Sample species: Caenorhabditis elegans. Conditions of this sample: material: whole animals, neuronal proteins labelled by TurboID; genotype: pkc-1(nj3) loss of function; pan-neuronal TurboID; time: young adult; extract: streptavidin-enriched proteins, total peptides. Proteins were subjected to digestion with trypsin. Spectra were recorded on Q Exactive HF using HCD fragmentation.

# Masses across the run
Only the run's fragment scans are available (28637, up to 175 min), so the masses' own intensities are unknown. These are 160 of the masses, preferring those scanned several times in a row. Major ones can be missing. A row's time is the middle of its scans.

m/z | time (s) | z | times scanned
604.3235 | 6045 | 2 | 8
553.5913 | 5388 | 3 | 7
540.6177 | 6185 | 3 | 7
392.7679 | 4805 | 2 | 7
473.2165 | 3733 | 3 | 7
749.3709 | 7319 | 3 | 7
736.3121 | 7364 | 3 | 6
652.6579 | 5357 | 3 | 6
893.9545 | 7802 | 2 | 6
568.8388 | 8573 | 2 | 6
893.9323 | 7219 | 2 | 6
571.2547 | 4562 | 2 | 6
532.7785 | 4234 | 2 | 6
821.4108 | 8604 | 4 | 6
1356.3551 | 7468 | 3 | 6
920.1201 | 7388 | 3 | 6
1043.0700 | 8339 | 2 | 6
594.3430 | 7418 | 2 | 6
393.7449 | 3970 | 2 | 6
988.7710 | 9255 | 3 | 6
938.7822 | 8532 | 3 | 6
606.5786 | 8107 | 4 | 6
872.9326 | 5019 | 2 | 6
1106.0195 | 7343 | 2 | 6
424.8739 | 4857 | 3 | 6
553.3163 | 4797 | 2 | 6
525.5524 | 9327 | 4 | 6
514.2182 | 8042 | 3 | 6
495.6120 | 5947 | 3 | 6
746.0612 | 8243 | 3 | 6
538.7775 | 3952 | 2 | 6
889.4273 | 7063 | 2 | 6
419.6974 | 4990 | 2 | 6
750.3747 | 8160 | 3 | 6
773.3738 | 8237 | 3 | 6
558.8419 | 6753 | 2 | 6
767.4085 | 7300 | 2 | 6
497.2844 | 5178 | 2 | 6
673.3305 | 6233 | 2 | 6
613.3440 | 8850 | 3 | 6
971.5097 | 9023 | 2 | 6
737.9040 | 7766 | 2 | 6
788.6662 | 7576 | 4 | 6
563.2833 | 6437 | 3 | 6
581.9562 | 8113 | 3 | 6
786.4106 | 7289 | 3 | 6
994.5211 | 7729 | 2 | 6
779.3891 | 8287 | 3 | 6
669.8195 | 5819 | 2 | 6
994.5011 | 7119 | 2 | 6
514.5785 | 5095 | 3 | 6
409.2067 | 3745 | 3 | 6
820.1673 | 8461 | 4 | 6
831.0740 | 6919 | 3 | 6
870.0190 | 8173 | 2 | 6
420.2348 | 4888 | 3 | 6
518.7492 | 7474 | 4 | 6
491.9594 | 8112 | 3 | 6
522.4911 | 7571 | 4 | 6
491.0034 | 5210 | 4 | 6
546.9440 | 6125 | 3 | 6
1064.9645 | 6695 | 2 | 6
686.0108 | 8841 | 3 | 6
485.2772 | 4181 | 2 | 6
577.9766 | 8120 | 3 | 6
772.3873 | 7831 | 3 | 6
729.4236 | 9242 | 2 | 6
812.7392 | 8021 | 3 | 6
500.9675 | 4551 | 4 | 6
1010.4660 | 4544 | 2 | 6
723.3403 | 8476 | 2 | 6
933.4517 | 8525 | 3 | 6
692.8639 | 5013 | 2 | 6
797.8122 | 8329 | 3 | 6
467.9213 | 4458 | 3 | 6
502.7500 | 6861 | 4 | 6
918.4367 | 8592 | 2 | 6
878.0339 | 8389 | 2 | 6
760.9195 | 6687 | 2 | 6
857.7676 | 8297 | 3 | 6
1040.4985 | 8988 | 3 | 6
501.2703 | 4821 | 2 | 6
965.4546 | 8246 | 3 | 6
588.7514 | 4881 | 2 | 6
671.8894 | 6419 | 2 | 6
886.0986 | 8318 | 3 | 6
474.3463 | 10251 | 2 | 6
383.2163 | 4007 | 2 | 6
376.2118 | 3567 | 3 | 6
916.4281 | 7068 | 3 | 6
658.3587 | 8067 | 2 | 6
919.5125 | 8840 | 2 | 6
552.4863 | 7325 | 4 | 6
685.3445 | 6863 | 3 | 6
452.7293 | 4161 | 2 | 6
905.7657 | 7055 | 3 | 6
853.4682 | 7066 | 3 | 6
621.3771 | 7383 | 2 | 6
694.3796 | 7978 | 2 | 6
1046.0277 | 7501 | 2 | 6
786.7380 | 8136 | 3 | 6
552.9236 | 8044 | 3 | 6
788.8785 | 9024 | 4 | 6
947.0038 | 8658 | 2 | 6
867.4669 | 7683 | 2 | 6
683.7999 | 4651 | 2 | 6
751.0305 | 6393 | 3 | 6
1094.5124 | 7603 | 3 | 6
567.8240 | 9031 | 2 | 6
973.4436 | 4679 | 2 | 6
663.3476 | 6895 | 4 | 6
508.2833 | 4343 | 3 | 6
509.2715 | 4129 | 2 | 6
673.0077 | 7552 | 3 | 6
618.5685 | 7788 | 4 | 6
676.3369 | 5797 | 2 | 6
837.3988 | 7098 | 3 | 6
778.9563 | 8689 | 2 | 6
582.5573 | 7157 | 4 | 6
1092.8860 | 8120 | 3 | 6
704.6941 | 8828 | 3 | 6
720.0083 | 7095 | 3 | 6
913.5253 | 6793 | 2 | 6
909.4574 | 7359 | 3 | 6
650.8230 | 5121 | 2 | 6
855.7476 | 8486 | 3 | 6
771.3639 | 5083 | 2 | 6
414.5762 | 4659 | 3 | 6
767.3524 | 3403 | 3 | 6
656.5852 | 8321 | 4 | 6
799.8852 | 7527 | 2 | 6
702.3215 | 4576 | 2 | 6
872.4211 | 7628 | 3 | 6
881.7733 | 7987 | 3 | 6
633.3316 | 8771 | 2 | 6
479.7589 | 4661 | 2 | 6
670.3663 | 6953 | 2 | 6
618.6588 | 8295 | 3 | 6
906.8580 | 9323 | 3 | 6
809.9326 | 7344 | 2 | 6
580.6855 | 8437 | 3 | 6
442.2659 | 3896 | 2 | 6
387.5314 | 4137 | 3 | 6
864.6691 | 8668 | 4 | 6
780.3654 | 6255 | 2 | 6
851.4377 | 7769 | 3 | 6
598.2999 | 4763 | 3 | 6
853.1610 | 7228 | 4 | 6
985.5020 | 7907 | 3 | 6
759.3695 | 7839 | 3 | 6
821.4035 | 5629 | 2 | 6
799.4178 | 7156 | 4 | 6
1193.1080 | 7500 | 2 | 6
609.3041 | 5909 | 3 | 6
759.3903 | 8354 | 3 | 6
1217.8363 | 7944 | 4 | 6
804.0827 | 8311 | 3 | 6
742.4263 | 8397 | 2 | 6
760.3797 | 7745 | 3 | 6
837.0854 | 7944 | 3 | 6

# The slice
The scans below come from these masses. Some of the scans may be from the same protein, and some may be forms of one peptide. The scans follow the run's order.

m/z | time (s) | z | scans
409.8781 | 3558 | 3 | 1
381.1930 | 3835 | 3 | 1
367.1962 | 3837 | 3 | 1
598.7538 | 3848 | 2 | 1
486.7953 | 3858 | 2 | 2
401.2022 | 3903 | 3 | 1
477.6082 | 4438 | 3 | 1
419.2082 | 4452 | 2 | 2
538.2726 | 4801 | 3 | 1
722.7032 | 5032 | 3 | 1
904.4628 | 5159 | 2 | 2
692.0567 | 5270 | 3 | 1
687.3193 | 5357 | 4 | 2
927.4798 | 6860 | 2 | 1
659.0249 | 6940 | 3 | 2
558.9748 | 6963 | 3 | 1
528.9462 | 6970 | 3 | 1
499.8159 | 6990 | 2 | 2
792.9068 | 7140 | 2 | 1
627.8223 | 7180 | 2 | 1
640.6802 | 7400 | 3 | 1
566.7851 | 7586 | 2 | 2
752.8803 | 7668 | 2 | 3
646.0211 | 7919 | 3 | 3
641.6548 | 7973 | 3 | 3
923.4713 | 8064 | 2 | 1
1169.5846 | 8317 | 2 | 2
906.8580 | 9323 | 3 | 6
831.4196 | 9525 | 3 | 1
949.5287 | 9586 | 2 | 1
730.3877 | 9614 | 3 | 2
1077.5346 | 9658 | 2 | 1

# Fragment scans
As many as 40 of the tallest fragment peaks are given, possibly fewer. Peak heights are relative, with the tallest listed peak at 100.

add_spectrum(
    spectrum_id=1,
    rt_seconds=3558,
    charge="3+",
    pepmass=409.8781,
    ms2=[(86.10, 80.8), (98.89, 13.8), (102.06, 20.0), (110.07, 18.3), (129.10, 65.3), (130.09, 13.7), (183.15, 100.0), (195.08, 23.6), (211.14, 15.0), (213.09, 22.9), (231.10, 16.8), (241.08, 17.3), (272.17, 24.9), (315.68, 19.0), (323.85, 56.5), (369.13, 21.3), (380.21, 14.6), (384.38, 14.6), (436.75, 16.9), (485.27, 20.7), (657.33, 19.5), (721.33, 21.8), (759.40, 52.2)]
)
Top hit: EEPIETEKPR (confident, 99%)
Protein: Protein let-418 (let-418, G5EBZ4)
Fragment assignments:
internal PI-CO: 183.15
immonium L/I: 86.10
y8+++: 323.85
y6: 759.40
y2: 272.17
y8++: 485.27
a1: 102.06
y5++: 315.68
b2-H2O: 241.08
y7++: 436.75
a2: 231.10
internal PI: 211.14
y6++: 380.21

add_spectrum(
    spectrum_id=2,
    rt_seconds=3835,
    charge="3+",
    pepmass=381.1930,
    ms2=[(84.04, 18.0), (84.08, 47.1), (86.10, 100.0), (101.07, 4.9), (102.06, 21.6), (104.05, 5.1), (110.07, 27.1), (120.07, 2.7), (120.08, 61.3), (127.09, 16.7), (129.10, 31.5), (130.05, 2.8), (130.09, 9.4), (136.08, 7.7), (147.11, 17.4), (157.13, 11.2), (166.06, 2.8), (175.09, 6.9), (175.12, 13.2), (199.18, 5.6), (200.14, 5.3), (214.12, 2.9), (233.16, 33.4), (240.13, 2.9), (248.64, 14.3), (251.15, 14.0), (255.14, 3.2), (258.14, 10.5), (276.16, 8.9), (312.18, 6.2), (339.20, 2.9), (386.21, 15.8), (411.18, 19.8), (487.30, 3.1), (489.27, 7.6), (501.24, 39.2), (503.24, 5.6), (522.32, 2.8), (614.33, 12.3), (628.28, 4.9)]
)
Top hit: IHC[Carbamidomethyl]LENVEK (confident, 98%)
Protein: Spectrin beta chain (unc-70, E0AHA7)
Fragment assignments:
immonium L/I: 86.10
immonium K-NH3: 84.08
y1-H2O: 129.10
immonium H: 110.07
immonium E: 102.06
b3: 411.18
immonium E-H2O: 84.04
y1: 147.11
b2: 251.15
y2-H2O: 258.14
y1-NH3: 130.09
y2: 276.16
y4: 489.27

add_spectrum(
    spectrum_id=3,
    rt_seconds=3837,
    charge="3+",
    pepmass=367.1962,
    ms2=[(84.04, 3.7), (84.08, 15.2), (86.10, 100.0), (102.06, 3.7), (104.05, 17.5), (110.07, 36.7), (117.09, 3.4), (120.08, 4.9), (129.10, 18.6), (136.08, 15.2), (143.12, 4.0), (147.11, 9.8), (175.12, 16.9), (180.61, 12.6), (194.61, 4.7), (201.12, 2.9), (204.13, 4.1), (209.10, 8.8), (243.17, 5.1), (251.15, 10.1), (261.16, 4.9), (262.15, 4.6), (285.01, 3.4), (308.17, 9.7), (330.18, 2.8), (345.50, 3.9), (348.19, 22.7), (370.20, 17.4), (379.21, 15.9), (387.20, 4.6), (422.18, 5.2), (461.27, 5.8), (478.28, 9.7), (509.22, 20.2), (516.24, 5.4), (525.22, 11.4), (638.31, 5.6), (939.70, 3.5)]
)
Top hit: AHVAVLSC[Carbamidomethyl]SR (fairly confident, 90%)
Protein: UDP-glucuronosyltransferase (ugt-22, Q9U3Q6)
Fragment assignments:
immonium L/I: 86.10
immonium H: 110.07
y4: 509.22
y1: 175.12
b4: 379.21
b3: 308.17
b5: 478.28
b2: 209.10
y3: 422.18
y2: 262.15
internal LS: 201.12
Further peaks fit a co-eluting peptide: MGHAGAIISGGK, 3+, precursor 366.86. Ions: y1 147.11, y2 204.13, y3 261.16, y4 348.19, y5 461.27, b6 525.22, b7 638.31

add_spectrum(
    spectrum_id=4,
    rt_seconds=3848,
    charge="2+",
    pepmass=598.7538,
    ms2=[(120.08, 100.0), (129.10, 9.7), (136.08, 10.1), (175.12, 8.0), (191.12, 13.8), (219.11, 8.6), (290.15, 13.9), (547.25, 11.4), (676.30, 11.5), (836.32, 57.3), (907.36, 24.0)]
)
Top hit: AAFAC[Carbamidomethyl]EDEGAR (confident, 99%)
Protein: Centromere/kinetochore protein zw10 homolog (czw-1, Q19642)
Fragment assignments:
immonium F: 120.08
y7: 836.32
y8: 907.36
b3: 290.15
internal AF-CO: 191.12
y6: 676.30
y5: 547.25
internal AF: 219.11
y1: 175.12

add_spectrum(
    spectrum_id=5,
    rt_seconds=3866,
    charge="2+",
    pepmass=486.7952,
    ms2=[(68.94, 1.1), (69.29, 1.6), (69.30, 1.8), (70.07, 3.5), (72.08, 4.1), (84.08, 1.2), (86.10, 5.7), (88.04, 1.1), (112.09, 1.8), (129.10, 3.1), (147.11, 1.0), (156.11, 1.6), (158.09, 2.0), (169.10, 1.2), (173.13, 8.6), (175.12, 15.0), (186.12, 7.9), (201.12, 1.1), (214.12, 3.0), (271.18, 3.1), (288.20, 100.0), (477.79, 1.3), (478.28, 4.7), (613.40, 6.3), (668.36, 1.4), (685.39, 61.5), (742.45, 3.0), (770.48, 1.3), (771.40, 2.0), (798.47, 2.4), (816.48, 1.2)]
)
Top hit: no peptide assigned

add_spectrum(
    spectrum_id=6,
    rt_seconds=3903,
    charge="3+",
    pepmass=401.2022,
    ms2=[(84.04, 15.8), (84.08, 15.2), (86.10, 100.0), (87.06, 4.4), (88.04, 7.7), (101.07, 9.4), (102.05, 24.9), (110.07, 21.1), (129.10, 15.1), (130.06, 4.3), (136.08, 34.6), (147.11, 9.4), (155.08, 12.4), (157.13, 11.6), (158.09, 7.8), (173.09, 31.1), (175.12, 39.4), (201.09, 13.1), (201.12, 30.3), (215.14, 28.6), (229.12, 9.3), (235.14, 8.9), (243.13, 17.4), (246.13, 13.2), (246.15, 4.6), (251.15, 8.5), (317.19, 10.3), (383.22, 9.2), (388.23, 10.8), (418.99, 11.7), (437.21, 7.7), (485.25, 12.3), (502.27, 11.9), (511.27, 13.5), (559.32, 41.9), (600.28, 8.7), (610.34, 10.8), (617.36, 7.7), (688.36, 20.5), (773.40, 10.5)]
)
Top hit: AEDIYVQAHR (confident, 99%)
Protein: Large ribosomal subunit protein mL45 (mrpl-45, Q95Y71)
Fragment assignments:
immonium L/I: 86.10
y1: 175.12
immonium Y: 136.08
a2: 173.09
internal DI-CO: 201.12
immonium E: 102.05
immonium H: 110.07
immonium E-H2O: 84.04
y4: 511.27
b2: 201.09
y5: 610.34
y6: 773.40
immonium Q: 101.07
internal DI: 229.12
y3: 383.22
y1-NH3: 158.09
immonium D: 88.04

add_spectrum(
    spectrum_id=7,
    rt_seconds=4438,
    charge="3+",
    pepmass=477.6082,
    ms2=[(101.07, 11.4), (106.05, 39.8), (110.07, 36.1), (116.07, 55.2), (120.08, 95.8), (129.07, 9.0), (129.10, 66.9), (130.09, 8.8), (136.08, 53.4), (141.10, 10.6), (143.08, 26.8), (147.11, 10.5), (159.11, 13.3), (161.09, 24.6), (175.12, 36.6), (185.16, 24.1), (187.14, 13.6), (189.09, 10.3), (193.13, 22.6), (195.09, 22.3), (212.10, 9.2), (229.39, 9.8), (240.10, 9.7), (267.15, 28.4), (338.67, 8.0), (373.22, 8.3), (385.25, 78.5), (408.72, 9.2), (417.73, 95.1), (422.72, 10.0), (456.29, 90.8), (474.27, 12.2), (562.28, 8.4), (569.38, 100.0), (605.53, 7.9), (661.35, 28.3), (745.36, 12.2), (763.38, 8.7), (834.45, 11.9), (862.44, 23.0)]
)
Top hit: FRKEDSVIAPIR (confident, 99%)
Protein: Cytochrome c oxidase subunit 4 (cox-4, Q9U329)
Fragment assignments:
y5: 569.38
immonium F: 120.08
y4: 456.29
y3: 385.25
y1: 175.12
b7: 862.44
y3++: 193.13
b6-H2O: 745.36
a7: 834.45
b7-H2O++: 422.72
b6: 763.38
b5++: 338.67

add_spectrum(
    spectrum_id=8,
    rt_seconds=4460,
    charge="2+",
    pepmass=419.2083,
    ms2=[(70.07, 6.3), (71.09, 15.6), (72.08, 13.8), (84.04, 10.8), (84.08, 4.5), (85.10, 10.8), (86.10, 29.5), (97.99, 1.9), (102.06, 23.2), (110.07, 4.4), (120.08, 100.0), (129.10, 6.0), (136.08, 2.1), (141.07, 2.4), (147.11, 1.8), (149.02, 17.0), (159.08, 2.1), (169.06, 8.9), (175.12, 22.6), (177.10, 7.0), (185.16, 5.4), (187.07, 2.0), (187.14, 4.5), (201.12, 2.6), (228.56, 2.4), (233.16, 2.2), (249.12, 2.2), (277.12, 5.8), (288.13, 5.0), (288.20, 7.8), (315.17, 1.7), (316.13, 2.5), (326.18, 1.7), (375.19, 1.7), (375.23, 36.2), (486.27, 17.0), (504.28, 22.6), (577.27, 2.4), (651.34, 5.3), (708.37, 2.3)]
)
Top hit: EGFESIR (fairly confident, 95%)
Protein: Chaperonin homolog Hsp-60, mitochondrial (hsp-60, P50140)
Fragment assignments:
immonium F: 120.08
y3: 375.23
immonium L/I: 86.10
a1: 102.06
y1: 175.12
y4: 504.28
y4-H2O: 486.27
immonium E-H2O: 84.04
b2-H2O: 169.06
y2: 288.20
internal FE: 277.12
y5: 651.34
internal SI: 201.12
b3-H2O: 316.13
y6: 708.37
internal FE-CO: 249.12
a2: 159.08
b2: 187.07
y5++: 326.18

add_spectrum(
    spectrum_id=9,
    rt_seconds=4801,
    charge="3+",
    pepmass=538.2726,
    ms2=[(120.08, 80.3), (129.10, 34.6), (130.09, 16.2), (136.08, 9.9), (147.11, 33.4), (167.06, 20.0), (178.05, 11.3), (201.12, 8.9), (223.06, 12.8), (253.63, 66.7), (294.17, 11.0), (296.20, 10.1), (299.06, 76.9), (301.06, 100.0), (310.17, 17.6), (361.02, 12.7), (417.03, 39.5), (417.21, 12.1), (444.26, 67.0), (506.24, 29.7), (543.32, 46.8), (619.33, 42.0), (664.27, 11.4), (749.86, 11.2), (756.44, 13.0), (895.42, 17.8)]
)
Top hit: HRPDLVDYDNLQK (confident, 99%)
Protein: Spectrin beta chain (unc-70, E0AHA7)
Fragment assignments:
b4++: 253.63
b5: 619.33
y1-H2O: 129.10
y1: 147.11
b4: 506.24
y7: 895.42
b5++: 310.17
y1-NH3: 130.09
b7++: 417.21
b2: 294.17
immonium Y: 136.08

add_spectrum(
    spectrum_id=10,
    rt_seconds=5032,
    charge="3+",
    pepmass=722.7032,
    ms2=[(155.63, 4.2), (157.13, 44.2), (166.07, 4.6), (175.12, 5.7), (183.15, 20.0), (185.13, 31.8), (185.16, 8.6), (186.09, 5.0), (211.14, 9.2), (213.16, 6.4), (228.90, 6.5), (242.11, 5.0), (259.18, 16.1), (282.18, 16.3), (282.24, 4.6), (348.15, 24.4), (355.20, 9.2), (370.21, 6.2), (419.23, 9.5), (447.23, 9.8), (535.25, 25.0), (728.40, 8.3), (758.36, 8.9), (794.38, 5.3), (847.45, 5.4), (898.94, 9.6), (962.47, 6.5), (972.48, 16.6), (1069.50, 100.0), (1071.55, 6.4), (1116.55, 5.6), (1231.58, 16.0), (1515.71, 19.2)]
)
Top hit: AIGQPIAPSYVPGTQSTHGER (fairly confident, 90%)
Protein: UDP-glucuronosyltransferase (ugt-22, Q9U3Q6)
Fragment assignments:
y10: 1069.50
a2: 157.13
b2: 185.13
y10++: 535.25
internal PSY: 348.15
internal PI-CO: 183.15
y14: 1515.71
internal PIA: 282.18
internal PSYV: 447.23
y17++: 898.94
internal PI: 211.14
internal VPGT: 355.20
y14++: 758.36
b4: 370.21
y1: 175.12
internal GQ: 186.09

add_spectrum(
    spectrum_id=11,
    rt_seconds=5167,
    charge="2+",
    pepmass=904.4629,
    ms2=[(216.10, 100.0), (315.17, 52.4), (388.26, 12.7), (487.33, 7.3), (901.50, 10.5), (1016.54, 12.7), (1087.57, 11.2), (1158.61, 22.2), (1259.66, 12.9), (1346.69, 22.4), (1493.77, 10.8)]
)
Top hit: SQVFSTAADGQTQVQIK (confident, 99%)
Protein: Heat shock protein hsp-6 (hsp-6, P11141)
Fragment assignments:
b2: 216.10
b3: 315.17
y13: 1346.69
y11: 1158.61
y12: 1259.66
y3: 388.26
y9: 1016.54
y10: 1087.57
y14: 1493.77
y8: 901.50
y4: 487.33

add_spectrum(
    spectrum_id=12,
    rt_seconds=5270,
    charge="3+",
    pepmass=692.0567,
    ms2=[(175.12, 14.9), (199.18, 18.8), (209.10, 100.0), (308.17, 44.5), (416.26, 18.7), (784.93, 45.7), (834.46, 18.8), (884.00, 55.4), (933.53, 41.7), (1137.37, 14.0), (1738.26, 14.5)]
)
Top hit: AHVVVIAATNRPNSIDGALR (fairly confident, 90%)
Protein: Transitional endoplasmic reticulum ATPase homolog 2 (cdc-48.2, P54812)
Fragment assignments:
b2: 209.10
y17++: 884.00
y15++: 784.93
b3: 308.17
y18++: 933.53
y16++: 834.46
y4: 416.26
y1: 175.12

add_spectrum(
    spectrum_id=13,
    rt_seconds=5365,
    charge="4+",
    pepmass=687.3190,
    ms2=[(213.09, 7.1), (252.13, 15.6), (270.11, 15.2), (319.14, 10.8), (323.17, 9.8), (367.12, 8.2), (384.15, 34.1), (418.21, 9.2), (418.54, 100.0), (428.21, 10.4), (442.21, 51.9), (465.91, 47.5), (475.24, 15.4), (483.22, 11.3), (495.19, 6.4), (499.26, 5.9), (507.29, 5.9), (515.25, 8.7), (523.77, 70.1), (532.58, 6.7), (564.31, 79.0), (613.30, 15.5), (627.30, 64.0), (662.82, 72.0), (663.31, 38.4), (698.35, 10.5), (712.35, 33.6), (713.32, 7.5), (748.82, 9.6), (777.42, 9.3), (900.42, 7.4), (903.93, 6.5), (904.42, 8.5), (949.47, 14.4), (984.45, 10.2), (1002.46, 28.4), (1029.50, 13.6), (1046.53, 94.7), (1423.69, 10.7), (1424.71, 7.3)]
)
Top hit: unknown

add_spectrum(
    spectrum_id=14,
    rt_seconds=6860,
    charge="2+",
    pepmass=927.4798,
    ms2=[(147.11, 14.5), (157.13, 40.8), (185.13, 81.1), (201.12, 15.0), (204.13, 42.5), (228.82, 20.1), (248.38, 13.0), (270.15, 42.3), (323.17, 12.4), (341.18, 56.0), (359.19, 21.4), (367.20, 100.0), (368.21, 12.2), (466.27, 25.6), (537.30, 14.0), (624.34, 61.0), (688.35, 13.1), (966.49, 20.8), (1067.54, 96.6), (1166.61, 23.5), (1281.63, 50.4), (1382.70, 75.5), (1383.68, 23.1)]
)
Top hit: ALSSLTDVTENVSAVYGK (confident, 99%)
Protein: PX domain-containing protein (snx-1, Q9GYJ9)
Fragment assignments:
y3: 367.20
y10: 1067.54
b2: 185.13
y6: 624.34
b4-H2O: 341.18
y12: 1281.63
y2: 204.13
a2: 157.13
y4: 466.27
y11: 1166.61
b4: 359.19
y9: 966.49
internal LS: 201.12
y1: 147.11
y5: 537.30
b7: 688.35

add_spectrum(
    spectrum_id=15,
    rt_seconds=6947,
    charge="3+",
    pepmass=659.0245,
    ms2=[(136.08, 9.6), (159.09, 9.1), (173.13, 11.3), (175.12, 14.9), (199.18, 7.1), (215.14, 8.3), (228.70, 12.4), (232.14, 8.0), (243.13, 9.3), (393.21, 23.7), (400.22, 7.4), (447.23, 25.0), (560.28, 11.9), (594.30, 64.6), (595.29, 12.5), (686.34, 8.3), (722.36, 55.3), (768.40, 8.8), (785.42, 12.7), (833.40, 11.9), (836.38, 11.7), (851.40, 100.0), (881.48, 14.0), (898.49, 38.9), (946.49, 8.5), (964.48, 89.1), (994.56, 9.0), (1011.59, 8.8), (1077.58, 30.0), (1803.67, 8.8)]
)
Top hit: QKTAAVDALLIEQFNTGR (confident, 99%)
Protein: Small ribosomal subunit protein eS8 (rps-8, P48156)
Fragment assignments:
y7: 851.40
y8: 964.48
y5: 594.30
y6: 722.36
b9: 898.49
y9: 1077.58
y4: 447.23
b8++: 393.21
y1: 175.12
b9-NH3: 881.48
b8: 785.42
internal IE: 243.13
b10-NH3: 994.56
b10: 1011.59
internal IE-CO: 215.14
y2: 232.14

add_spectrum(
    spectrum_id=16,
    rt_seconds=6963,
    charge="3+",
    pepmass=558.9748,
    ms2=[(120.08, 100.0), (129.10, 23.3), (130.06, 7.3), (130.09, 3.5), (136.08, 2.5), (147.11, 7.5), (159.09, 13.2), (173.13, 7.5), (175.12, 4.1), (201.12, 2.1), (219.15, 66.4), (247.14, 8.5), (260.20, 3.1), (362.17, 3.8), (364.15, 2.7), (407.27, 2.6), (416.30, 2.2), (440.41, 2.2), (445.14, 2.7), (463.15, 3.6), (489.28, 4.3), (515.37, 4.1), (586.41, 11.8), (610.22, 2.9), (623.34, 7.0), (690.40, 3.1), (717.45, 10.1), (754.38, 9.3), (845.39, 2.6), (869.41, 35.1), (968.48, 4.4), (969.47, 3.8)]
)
Top hit: TKEELDELMAVIKR (fairly confident, 90%)
Protein: Syntaxin-1A homolog (unc-64, O16000)
Fragment assignments:
y5: 586.41
y6: 717.45
y1: 175.12
y4: 515.37
b7: 845.39
y3: 416.30

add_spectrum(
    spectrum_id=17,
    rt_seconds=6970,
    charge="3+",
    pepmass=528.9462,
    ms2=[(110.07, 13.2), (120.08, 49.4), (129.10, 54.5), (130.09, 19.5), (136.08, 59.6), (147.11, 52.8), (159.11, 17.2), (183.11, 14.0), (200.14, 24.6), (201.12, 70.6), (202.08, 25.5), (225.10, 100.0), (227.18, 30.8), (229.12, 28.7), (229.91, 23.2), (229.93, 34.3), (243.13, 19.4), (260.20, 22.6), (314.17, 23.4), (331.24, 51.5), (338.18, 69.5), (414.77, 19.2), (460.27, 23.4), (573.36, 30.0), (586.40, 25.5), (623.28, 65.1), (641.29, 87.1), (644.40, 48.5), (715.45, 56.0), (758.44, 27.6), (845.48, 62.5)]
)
Top hit: SHLSESVSNALEALK (confident, 99%)
Protein: 3'(2'),5'-bisphosphate nucleotidase 1 (bpnt-1, Q23493)
Fragment assignments:
b2: 225.10
b6: 641.29
internal LS: 201.12
b3: 338.18
b6-H2O: 623.28
y8: 845.48
y1-H2O: 129.10
y1: 147.11
y3: 331.24
y6: 644.40
y5: 573.36
y7: 758.44
internal SN: 202.08
y4: 460.27
internal ALE: 314.17
y2: 260.20
y1-NH3: 130.09
internal LE: 243.13
internal LS-H2O: 183.11
immonium H: 110.07

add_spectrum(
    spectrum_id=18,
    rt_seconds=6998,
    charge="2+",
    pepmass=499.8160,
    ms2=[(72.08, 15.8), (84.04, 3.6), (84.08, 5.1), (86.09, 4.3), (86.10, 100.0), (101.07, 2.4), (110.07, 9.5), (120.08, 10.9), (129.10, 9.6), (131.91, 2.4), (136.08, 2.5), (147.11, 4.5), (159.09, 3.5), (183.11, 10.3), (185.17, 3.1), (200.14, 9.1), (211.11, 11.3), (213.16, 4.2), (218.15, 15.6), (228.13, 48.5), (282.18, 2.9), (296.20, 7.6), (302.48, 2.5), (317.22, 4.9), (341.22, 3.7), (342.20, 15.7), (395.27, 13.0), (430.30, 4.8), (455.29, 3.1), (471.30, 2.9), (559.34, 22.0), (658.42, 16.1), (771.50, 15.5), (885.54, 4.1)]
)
Top hit: LNLVELVAK (confident, 99%)
Protein: DUF1513 domain-containing protein (CELE_K09E2.3, Q21392)
Fragment assignments:
immonium L/I: 86.10
b2: 228.13
y5: 559.34
y6: 658.42
immonium V: 72.08
internal LVE: 342.20
y2: 218.15
y7: 771.50
b2-NH3: 211.11
y1-H2O: 129.10
a2: 200.14
immonium K-NH3: 84.08
y3: 317.22
y4: 430.30
y1: 147.11
internal LV: 213.16
y8: 885.54
b3: 341.22
immonium E-H2O: 84.04
internal LVEL: 455.29
internal LV-CO: 185.17

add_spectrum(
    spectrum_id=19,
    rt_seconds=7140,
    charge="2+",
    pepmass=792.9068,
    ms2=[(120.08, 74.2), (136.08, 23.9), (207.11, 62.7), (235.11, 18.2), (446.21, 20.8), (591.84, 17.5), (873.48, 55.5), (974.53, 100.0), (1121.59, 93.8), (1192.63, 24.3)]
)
Top hit: SFGTAFTSAAQVIER (fairly confident, 90%)
Protein: Dynein light intermediate chain (dli-1, G5ED34)
Fragment assignments:
y9: 974.53
y10: 1121.59
immonium F: 120.08
a2: 207.11
y8: 873.48
y11: 1192.63
b5-H2O: 446.21
b2: 235.11

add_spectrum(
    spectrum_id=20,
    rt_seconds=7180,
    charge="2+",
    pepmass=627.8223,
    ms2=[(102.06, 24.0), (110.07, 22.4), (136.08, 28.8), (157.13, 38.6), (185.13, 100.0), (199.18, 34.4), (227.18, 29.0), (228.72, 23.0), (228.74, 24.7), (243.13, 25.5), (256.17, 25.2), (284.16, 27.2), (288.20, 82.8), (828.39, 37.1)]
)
Top hit: IALEYFDDLR (fairly confident, 90%)
Protein: sphinganine-1-phosphate aldolase (spl-3, Q966E7)
Fragment assignments:
b2: 185.13
y2: 288.20
a2: 157.13
y6: 828.39
immonium Y: 136.08
internal LE: 243.13
immonium E: 102.06

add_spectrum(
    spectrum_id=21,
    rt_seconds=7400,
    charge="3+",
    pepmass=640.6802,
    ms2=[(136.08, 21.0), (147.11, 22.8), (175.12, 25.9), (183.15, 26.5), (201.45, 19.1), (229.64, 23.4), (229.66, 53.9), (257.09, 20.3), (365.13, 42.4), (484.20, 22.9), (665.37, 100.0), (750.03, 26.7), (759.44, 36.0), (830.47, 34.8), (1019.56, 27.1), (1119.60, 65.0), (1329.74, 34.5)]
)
Top hit: LC[Carbamidomethyl]FGIPLTSTALEDVKR (fairly confident, 90%)
Protein: Mitochondrial Rho GTPase 1 (miro-1, Q94263)
Fragment assignments:
y12++: 665.37
y10: 1119.60
internal C[Carbamidomethyl]FG: 365.13
y6: 759.44
y7: 830.47
y12: 1329.74
y1: 175.12

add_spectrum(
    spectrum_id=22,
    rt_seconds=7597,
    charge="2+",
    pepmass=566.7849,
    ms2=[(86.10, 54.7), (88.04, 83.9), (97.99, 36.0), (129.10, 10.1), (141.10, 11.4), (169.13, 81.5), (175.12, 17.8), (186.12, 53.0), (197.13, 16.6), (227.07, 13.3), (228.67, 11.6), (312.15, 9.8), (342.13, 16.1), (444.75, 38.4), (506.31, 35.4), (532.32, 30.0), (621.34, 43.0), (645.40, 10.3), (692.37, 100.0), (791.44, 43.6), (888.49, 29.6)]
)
Top hit: [Acetyl]-SDPVADFLAR (confident, 99%)
Protein: Clathrin light chain (clic-1, P90961)
Fragment assignments:
y6: 692.37
immonium D: 88.04
internal PV-CO: 169.13
immonium L/I: 86.10
y7: 791.44
y5: 621.34
y8++: 444.75
y4: 506.31
y8: 888.49
y1: 175.12
internal PV: 197.13
b3: 342.13
b2-H2O: 227.07
internal DPV: 312.15

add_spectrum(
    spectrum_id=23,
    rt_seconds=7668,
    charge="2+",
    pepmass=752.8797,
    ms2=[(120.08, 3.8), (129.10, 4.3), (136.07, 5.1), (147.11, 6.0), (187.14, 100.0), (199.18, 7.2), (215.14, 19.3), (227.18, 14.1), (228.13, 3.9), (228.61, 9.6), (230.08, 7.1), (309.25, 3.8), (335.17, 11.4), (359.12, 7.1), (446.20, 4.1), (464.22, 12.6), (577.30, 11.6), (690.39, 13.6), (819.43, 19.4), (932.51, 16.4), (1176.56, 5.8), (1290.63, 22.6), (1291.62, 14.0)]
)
Top hit: TLNDELELIEGMK (confident, 99%)
Protein: Chaperonin homolog Hsp-60, mitochondrial (hsp-60, P50140)
Fragment assignments:
a2: 187.14
y11: 1290.63
y7: 819.43
b2: 215.14
y8: 932.51
internal LI: 227.18
y6: 690.39
y4: 464.22
y5: 577.30
y3: 335.17
internal LI-CO: 199.18
internal ND: 230.08
internal NDE: 359.12
y1: 147.11
y10: 1176.56
y1-H2O: 129.10
y4-H2O: 446.20
internal LN: 228.13

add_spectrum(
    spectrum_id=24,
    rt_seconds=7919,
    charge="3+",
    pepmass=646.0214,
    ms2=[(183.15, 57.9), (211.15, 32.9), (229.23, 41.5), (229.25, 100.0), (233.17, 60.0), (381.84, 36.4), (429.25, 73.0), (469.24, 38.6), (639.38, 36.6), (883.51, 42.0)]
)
Top hit: LPIGYWHSVPFPIPGAGK (tentative, 60%)
Protein: DUF1513 domain-containing protein (CELE_K09E2.3, Q21392), if the peptide is right
Fragment assignments:
y5: 429.25
a2: 183.15
y9: 883.51
y7: 639.38
b2: 211.15

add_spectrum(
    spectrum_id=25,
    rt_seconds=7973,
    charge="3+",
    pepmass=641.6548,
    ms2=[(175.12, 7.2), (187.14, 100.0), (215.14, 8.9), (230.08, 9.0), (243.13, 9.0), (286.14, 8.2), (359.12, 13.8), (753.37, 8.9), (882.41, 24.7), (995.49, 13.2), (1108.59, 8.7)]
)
Against scan 23, the neutral mass is about 418.20 Da heavier. Recurring here: scan 23's b2. Moved by the same mass: scan 23's y3 to 753.37 (y6 here), y4 to 882.41 (y7 here), y5 to 995.49 (y8 here).
Top hit: TLNDELELIEGMKFDR (fairly confident, 90%)
Protein: Chaperonin homolog Hsp-60, mitochondrial (hsp-60, P50140)
Fragment assignments:
a2: 187.14
y7: 882.41
internal NDE: 359.12
y8: 995.49
internal EL: 243.13
internal ND: 230.08
y6: 753.37
b2: 215.14
y1: 175.12

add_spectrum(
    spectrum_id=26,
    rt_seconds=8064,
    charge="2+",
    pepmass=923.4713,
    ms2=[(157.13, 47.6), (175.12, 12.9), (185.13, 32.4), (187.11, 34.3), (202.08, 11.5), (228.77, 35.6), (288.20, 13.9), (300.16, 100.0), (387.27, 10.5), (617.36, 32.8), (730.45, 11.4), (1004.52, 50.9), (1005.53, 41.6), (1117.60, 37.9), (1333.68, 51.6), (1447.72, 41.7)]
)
Top hit: AIDVNSEINC[Carbamidomethyl]ITEVIR (confident, 99%)
Protein: Monoglyceride lipase faah-4 (faah-4, Q9U217)
Fragment assignments:
b3: 300.16
y11: 1333.68
y8: 1004.52
a2: 157.13
y12: 1447.72
y9: 1117.60
y5: 617.36
b2: 185.13
y2: 288.20
y1: 175.12
internal NS: 202.08
y6: 730.45
y3: 387.27

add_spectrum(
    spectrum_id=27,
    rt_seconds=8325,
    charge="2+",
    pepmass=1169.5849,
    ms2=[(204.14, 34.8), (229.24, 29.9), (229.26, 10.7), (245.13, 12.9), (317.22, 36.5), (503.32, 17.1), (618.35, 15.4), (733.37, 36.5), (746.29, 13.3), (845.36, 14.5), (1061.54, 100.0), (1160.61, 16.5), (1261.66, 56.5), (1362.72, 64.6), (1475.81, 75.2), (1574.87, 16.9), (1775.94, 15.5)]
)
Top hit: LMSAC[Carbamidomethyl]GGSVLTTVSQIDDSVLGK (confident, 99%)
Protein: T-complex protein 1 subunit eta (cct-7, Q9TZS5)
Fragment assignments:
y10: 1061.54
y14: 1475.81
y13: 1362.72
y12: 1261.66
y3: 317.22
y7: 733.37
y2: 204.14
y5: 503.32
y15: 1574.87
y11: 1160.61
y18: 1775.94
y6: 618.35
b9-H2O: 845.36
b8-H2O: 746.29
b2: 245.13

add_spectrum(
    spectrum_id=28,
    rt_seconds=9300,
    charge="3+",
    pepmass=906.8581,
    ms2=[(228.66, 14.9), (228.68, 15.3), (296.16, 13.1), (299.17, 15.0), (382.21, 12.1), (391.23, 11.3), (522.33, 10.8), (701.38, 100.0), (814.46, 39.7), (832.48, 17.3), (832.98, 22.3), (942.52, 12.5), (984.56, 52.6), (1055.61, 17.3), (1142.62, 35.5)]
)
Top hit: LANITTINTLPPTLLSAGILPQMVAR (fairly confident, 90%)
Protein: Very-long-chain 3-oxooacyl-coA reductase let-767 (let-767, Q09517)
Fragment assignments:
y6: 701.38
y9: 984.56
y7: 814.46
y11: 1142.62
y16++ 13C: 832.98
b10: 1055.61
y16++: 832.48
b3: 299.17
internal PPT: 296.16
b9: 942.52
internal PPTLL: 522.33

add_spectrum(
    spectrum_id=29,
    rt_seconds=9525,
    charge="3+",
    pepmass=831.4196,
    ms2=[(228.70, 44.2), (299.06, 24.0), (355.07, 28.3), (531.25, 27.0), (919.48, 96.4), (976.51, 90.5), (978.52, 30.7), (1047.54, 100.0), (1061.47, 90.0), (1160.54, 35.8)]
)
Top hit: KWDTC[Carbamidomethyl]AVEAVLTAAGGTLTDISGR (fairly confident, 90%)
Protein: 3'(2'),5'-bisphosphate nucleotidase 1 (bpnt-1, Q23493)
Fragment assignments:
y11: 1047.54
y9: 919.48
y10: 976.51
b9: 1061.47
b10: 1160.54

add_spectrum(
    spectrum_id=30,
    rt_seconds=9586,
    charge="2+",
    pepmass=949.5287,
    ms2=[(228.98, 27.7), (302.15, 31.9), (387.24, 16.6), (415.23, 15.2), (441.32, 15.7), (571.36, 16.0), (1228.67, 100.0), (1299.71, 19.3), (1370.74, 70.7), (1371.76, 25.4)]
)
Top hit: GPFLIAAPLSTIINWER (fairly confident, 90%)
Protein: Protein let-418 (let-418, G5EBZ4) (or a close relative)
Fragment assignments:
y10: 1228.67
y12: 1370.74
b3: 302.15
y11: 1299.71
a4: 387.24
b4: 415.23

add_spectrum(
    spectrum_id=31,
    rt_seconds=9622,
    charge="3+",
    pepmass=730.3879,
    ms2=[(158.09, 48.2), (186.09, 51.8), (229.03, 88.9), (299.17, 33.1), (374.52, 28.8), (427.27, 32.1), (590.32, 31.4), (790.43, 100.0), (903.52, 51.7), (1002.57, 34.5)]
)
Top hit: NAITAATEAAC[Carbamidomethyl]LVLSIDQTVK (fairly confident, 90%)
Protein: T-complex protein 1 subunit eta (cct-7, Q9TZS5)
Fragment assignments:
y7: 790.43
b2: 186.09
y8: 903.52
a2: 158.09
b3: 299.17
y5: 590.32

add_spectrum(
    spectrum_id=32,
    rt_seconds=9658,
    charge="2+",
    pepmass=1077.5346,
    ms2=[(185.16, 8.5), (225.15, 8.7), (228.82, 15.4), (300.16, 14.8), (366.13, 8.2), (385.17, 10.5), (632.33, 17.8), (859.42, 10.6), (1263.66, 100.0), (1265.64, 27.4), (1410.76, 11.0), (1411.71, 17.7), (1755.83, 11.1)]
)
Top hit: LADVSEEFPPFAVADMLFR (tentative, 60%)
Protein: Monoglyceride lipase faah-4 (faah-4, Q9U217), if the peptide is right
Fragment assignments:
y11: 1263.66
y11++: 632.33
b3: 300.16
y15: 1755.83

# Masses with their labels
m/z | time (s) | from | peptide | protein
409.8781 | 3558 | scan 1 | EEPIETEKPR | let-418
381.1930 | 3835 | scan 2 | IHC[Carbamidomethyl]LENVEK | unc-70
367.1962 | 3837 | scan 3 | AHVAVLSC[Carbamidomethyl]SR | ugt-22
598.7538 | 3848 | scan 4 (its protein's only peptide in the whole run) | AAFAC[Carbamidomethyl]EDEGAR | czw-1 (rests on one peptide)
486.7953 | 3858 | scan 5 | unknown | -
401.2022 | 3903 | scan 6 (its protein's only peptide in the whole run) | AEDIYVQAHR | mrpl-45 (rests on one peptide)
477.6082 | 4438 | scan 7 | FRKEDSVIAPIR | cox-4
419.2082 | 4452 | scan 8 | EGFESIR | hsp-60
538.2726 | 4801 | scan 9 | HRPDLVDYDNLQK | unc-70
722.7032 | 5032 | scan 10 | AIGQPIAPSYVPGTQSTHGER | ugt-22
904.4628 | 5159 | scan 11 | SQVFSTAADGQTQVQIK | hsp-6
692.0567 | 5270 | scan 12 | AHVVVIAATNRPNSIDGALR | cdc-48.2
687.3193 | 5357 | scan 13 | unknown | -
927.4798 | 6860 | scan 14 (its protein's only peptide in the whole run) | ALSSLTDVTENVSAVYGK | snx-1 (rests on one peptide)
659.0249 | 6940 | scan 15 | QKTAAVDALLIEQFNTGR | rps-8
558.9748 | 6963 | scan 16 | TKEELDELMAVIKR | unc-64
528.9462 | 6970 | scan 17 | SHLSESVSNALEALK | bpnt-1
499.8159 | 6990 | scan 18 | LNLVELVAK | DUF1513 domain-containing protein (Q21392)
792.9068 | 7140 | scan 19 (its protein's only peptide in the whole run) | SFGTAFTSAAQVIER | dli-1 (rests on one peptide)
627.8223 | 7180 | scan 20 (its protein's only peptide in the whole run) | IALEYFDDLR | spl-3 (rests on one peptide)
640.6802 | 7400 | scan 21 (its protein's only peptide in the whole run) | LC[Carbamidomethyl]FGIPLTSTALEDVKR | miro-1 (rests on one peptide)
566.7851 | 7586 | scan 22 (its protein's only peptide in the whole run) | [Acetyl]-SDPVADFLAR | clic-1 (rests on one peptide)
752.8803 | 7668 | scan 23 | TLNDELELIEGMK | hsp-60
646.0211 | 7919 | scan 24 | LPIGYWHSVPFPIPGAGK (uncertain) | DUF1513 domain-containing protein (Q21392), if the peptide is right
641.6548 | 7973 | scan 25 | TLNDELELIEGMKFDR | hsp-60
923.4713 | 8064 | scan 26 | AIDVNSEINC[Carbamidomethyl]ITEVIR | faah-4
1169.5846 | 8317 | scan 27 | LMSAC[Carbamidomethyl]GGSVLTTVSQIDDSVLGK | cct-7
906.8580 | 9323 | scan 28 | LANITTINTLPPTLLSAGILPQMVAR | let-767
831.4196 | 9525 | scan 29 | KWDTC[Carbamidomethyl]AVEAVLTAAGGTLTDISGR | bpnt-1
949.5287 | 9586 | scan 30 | GPFLIAAPLSTIINWER | let-418 (or a close relative)
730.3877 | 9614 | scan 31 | NAITAATEAAC[Carbamidomethyl]LVLSIDQTVK | cct-7
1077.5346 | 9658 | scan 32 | LADVSEEFPPFAVADMLFR (uncertain) | faah-4, if the peptide is right

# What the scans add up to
- Scans 1 and 30: 2 peptides of Protein let-418 (let-418, G5EBZ4). These scans cover residues 652-668 and 1481-1490 of its 1829 residues. 1 of the peptides could also come from a close relative.
- Scans 2 and 9: 2 peptides of Spectrin beta chain (unc-70, E0AHA7). These scans cover residues 165-173 and 270-282 of its 2326 residues.
- Scans 3 and 10: 2 peptides of UDP-glucuronosyltransferase (ugt-22, Q9U3Q6). These scans cover residues 168-177 and 184-204 of its 534 residues.
- Scans 8, 23 and 25: 3 peptides of Chaperonin homolog Hsp-60, mitochondrial (hsp-60, P50140). These scans cover residues 117-123 and 197-212 of its 568 residues.
- Scans 17 and 29: 2 peptides of 3'(2'),5'-bisphosphate nucleotidase 1 (bpnt-1, Q23493). These scans cover residues 198-212 and 249-272 of its 319 residues.
- Scans 27 and 31: 2 peptides of T-complex protein 1 subunit eta (cct-7, Q9TZS5). These scans cover residues 320-342 and 499-519 of its 535 residues.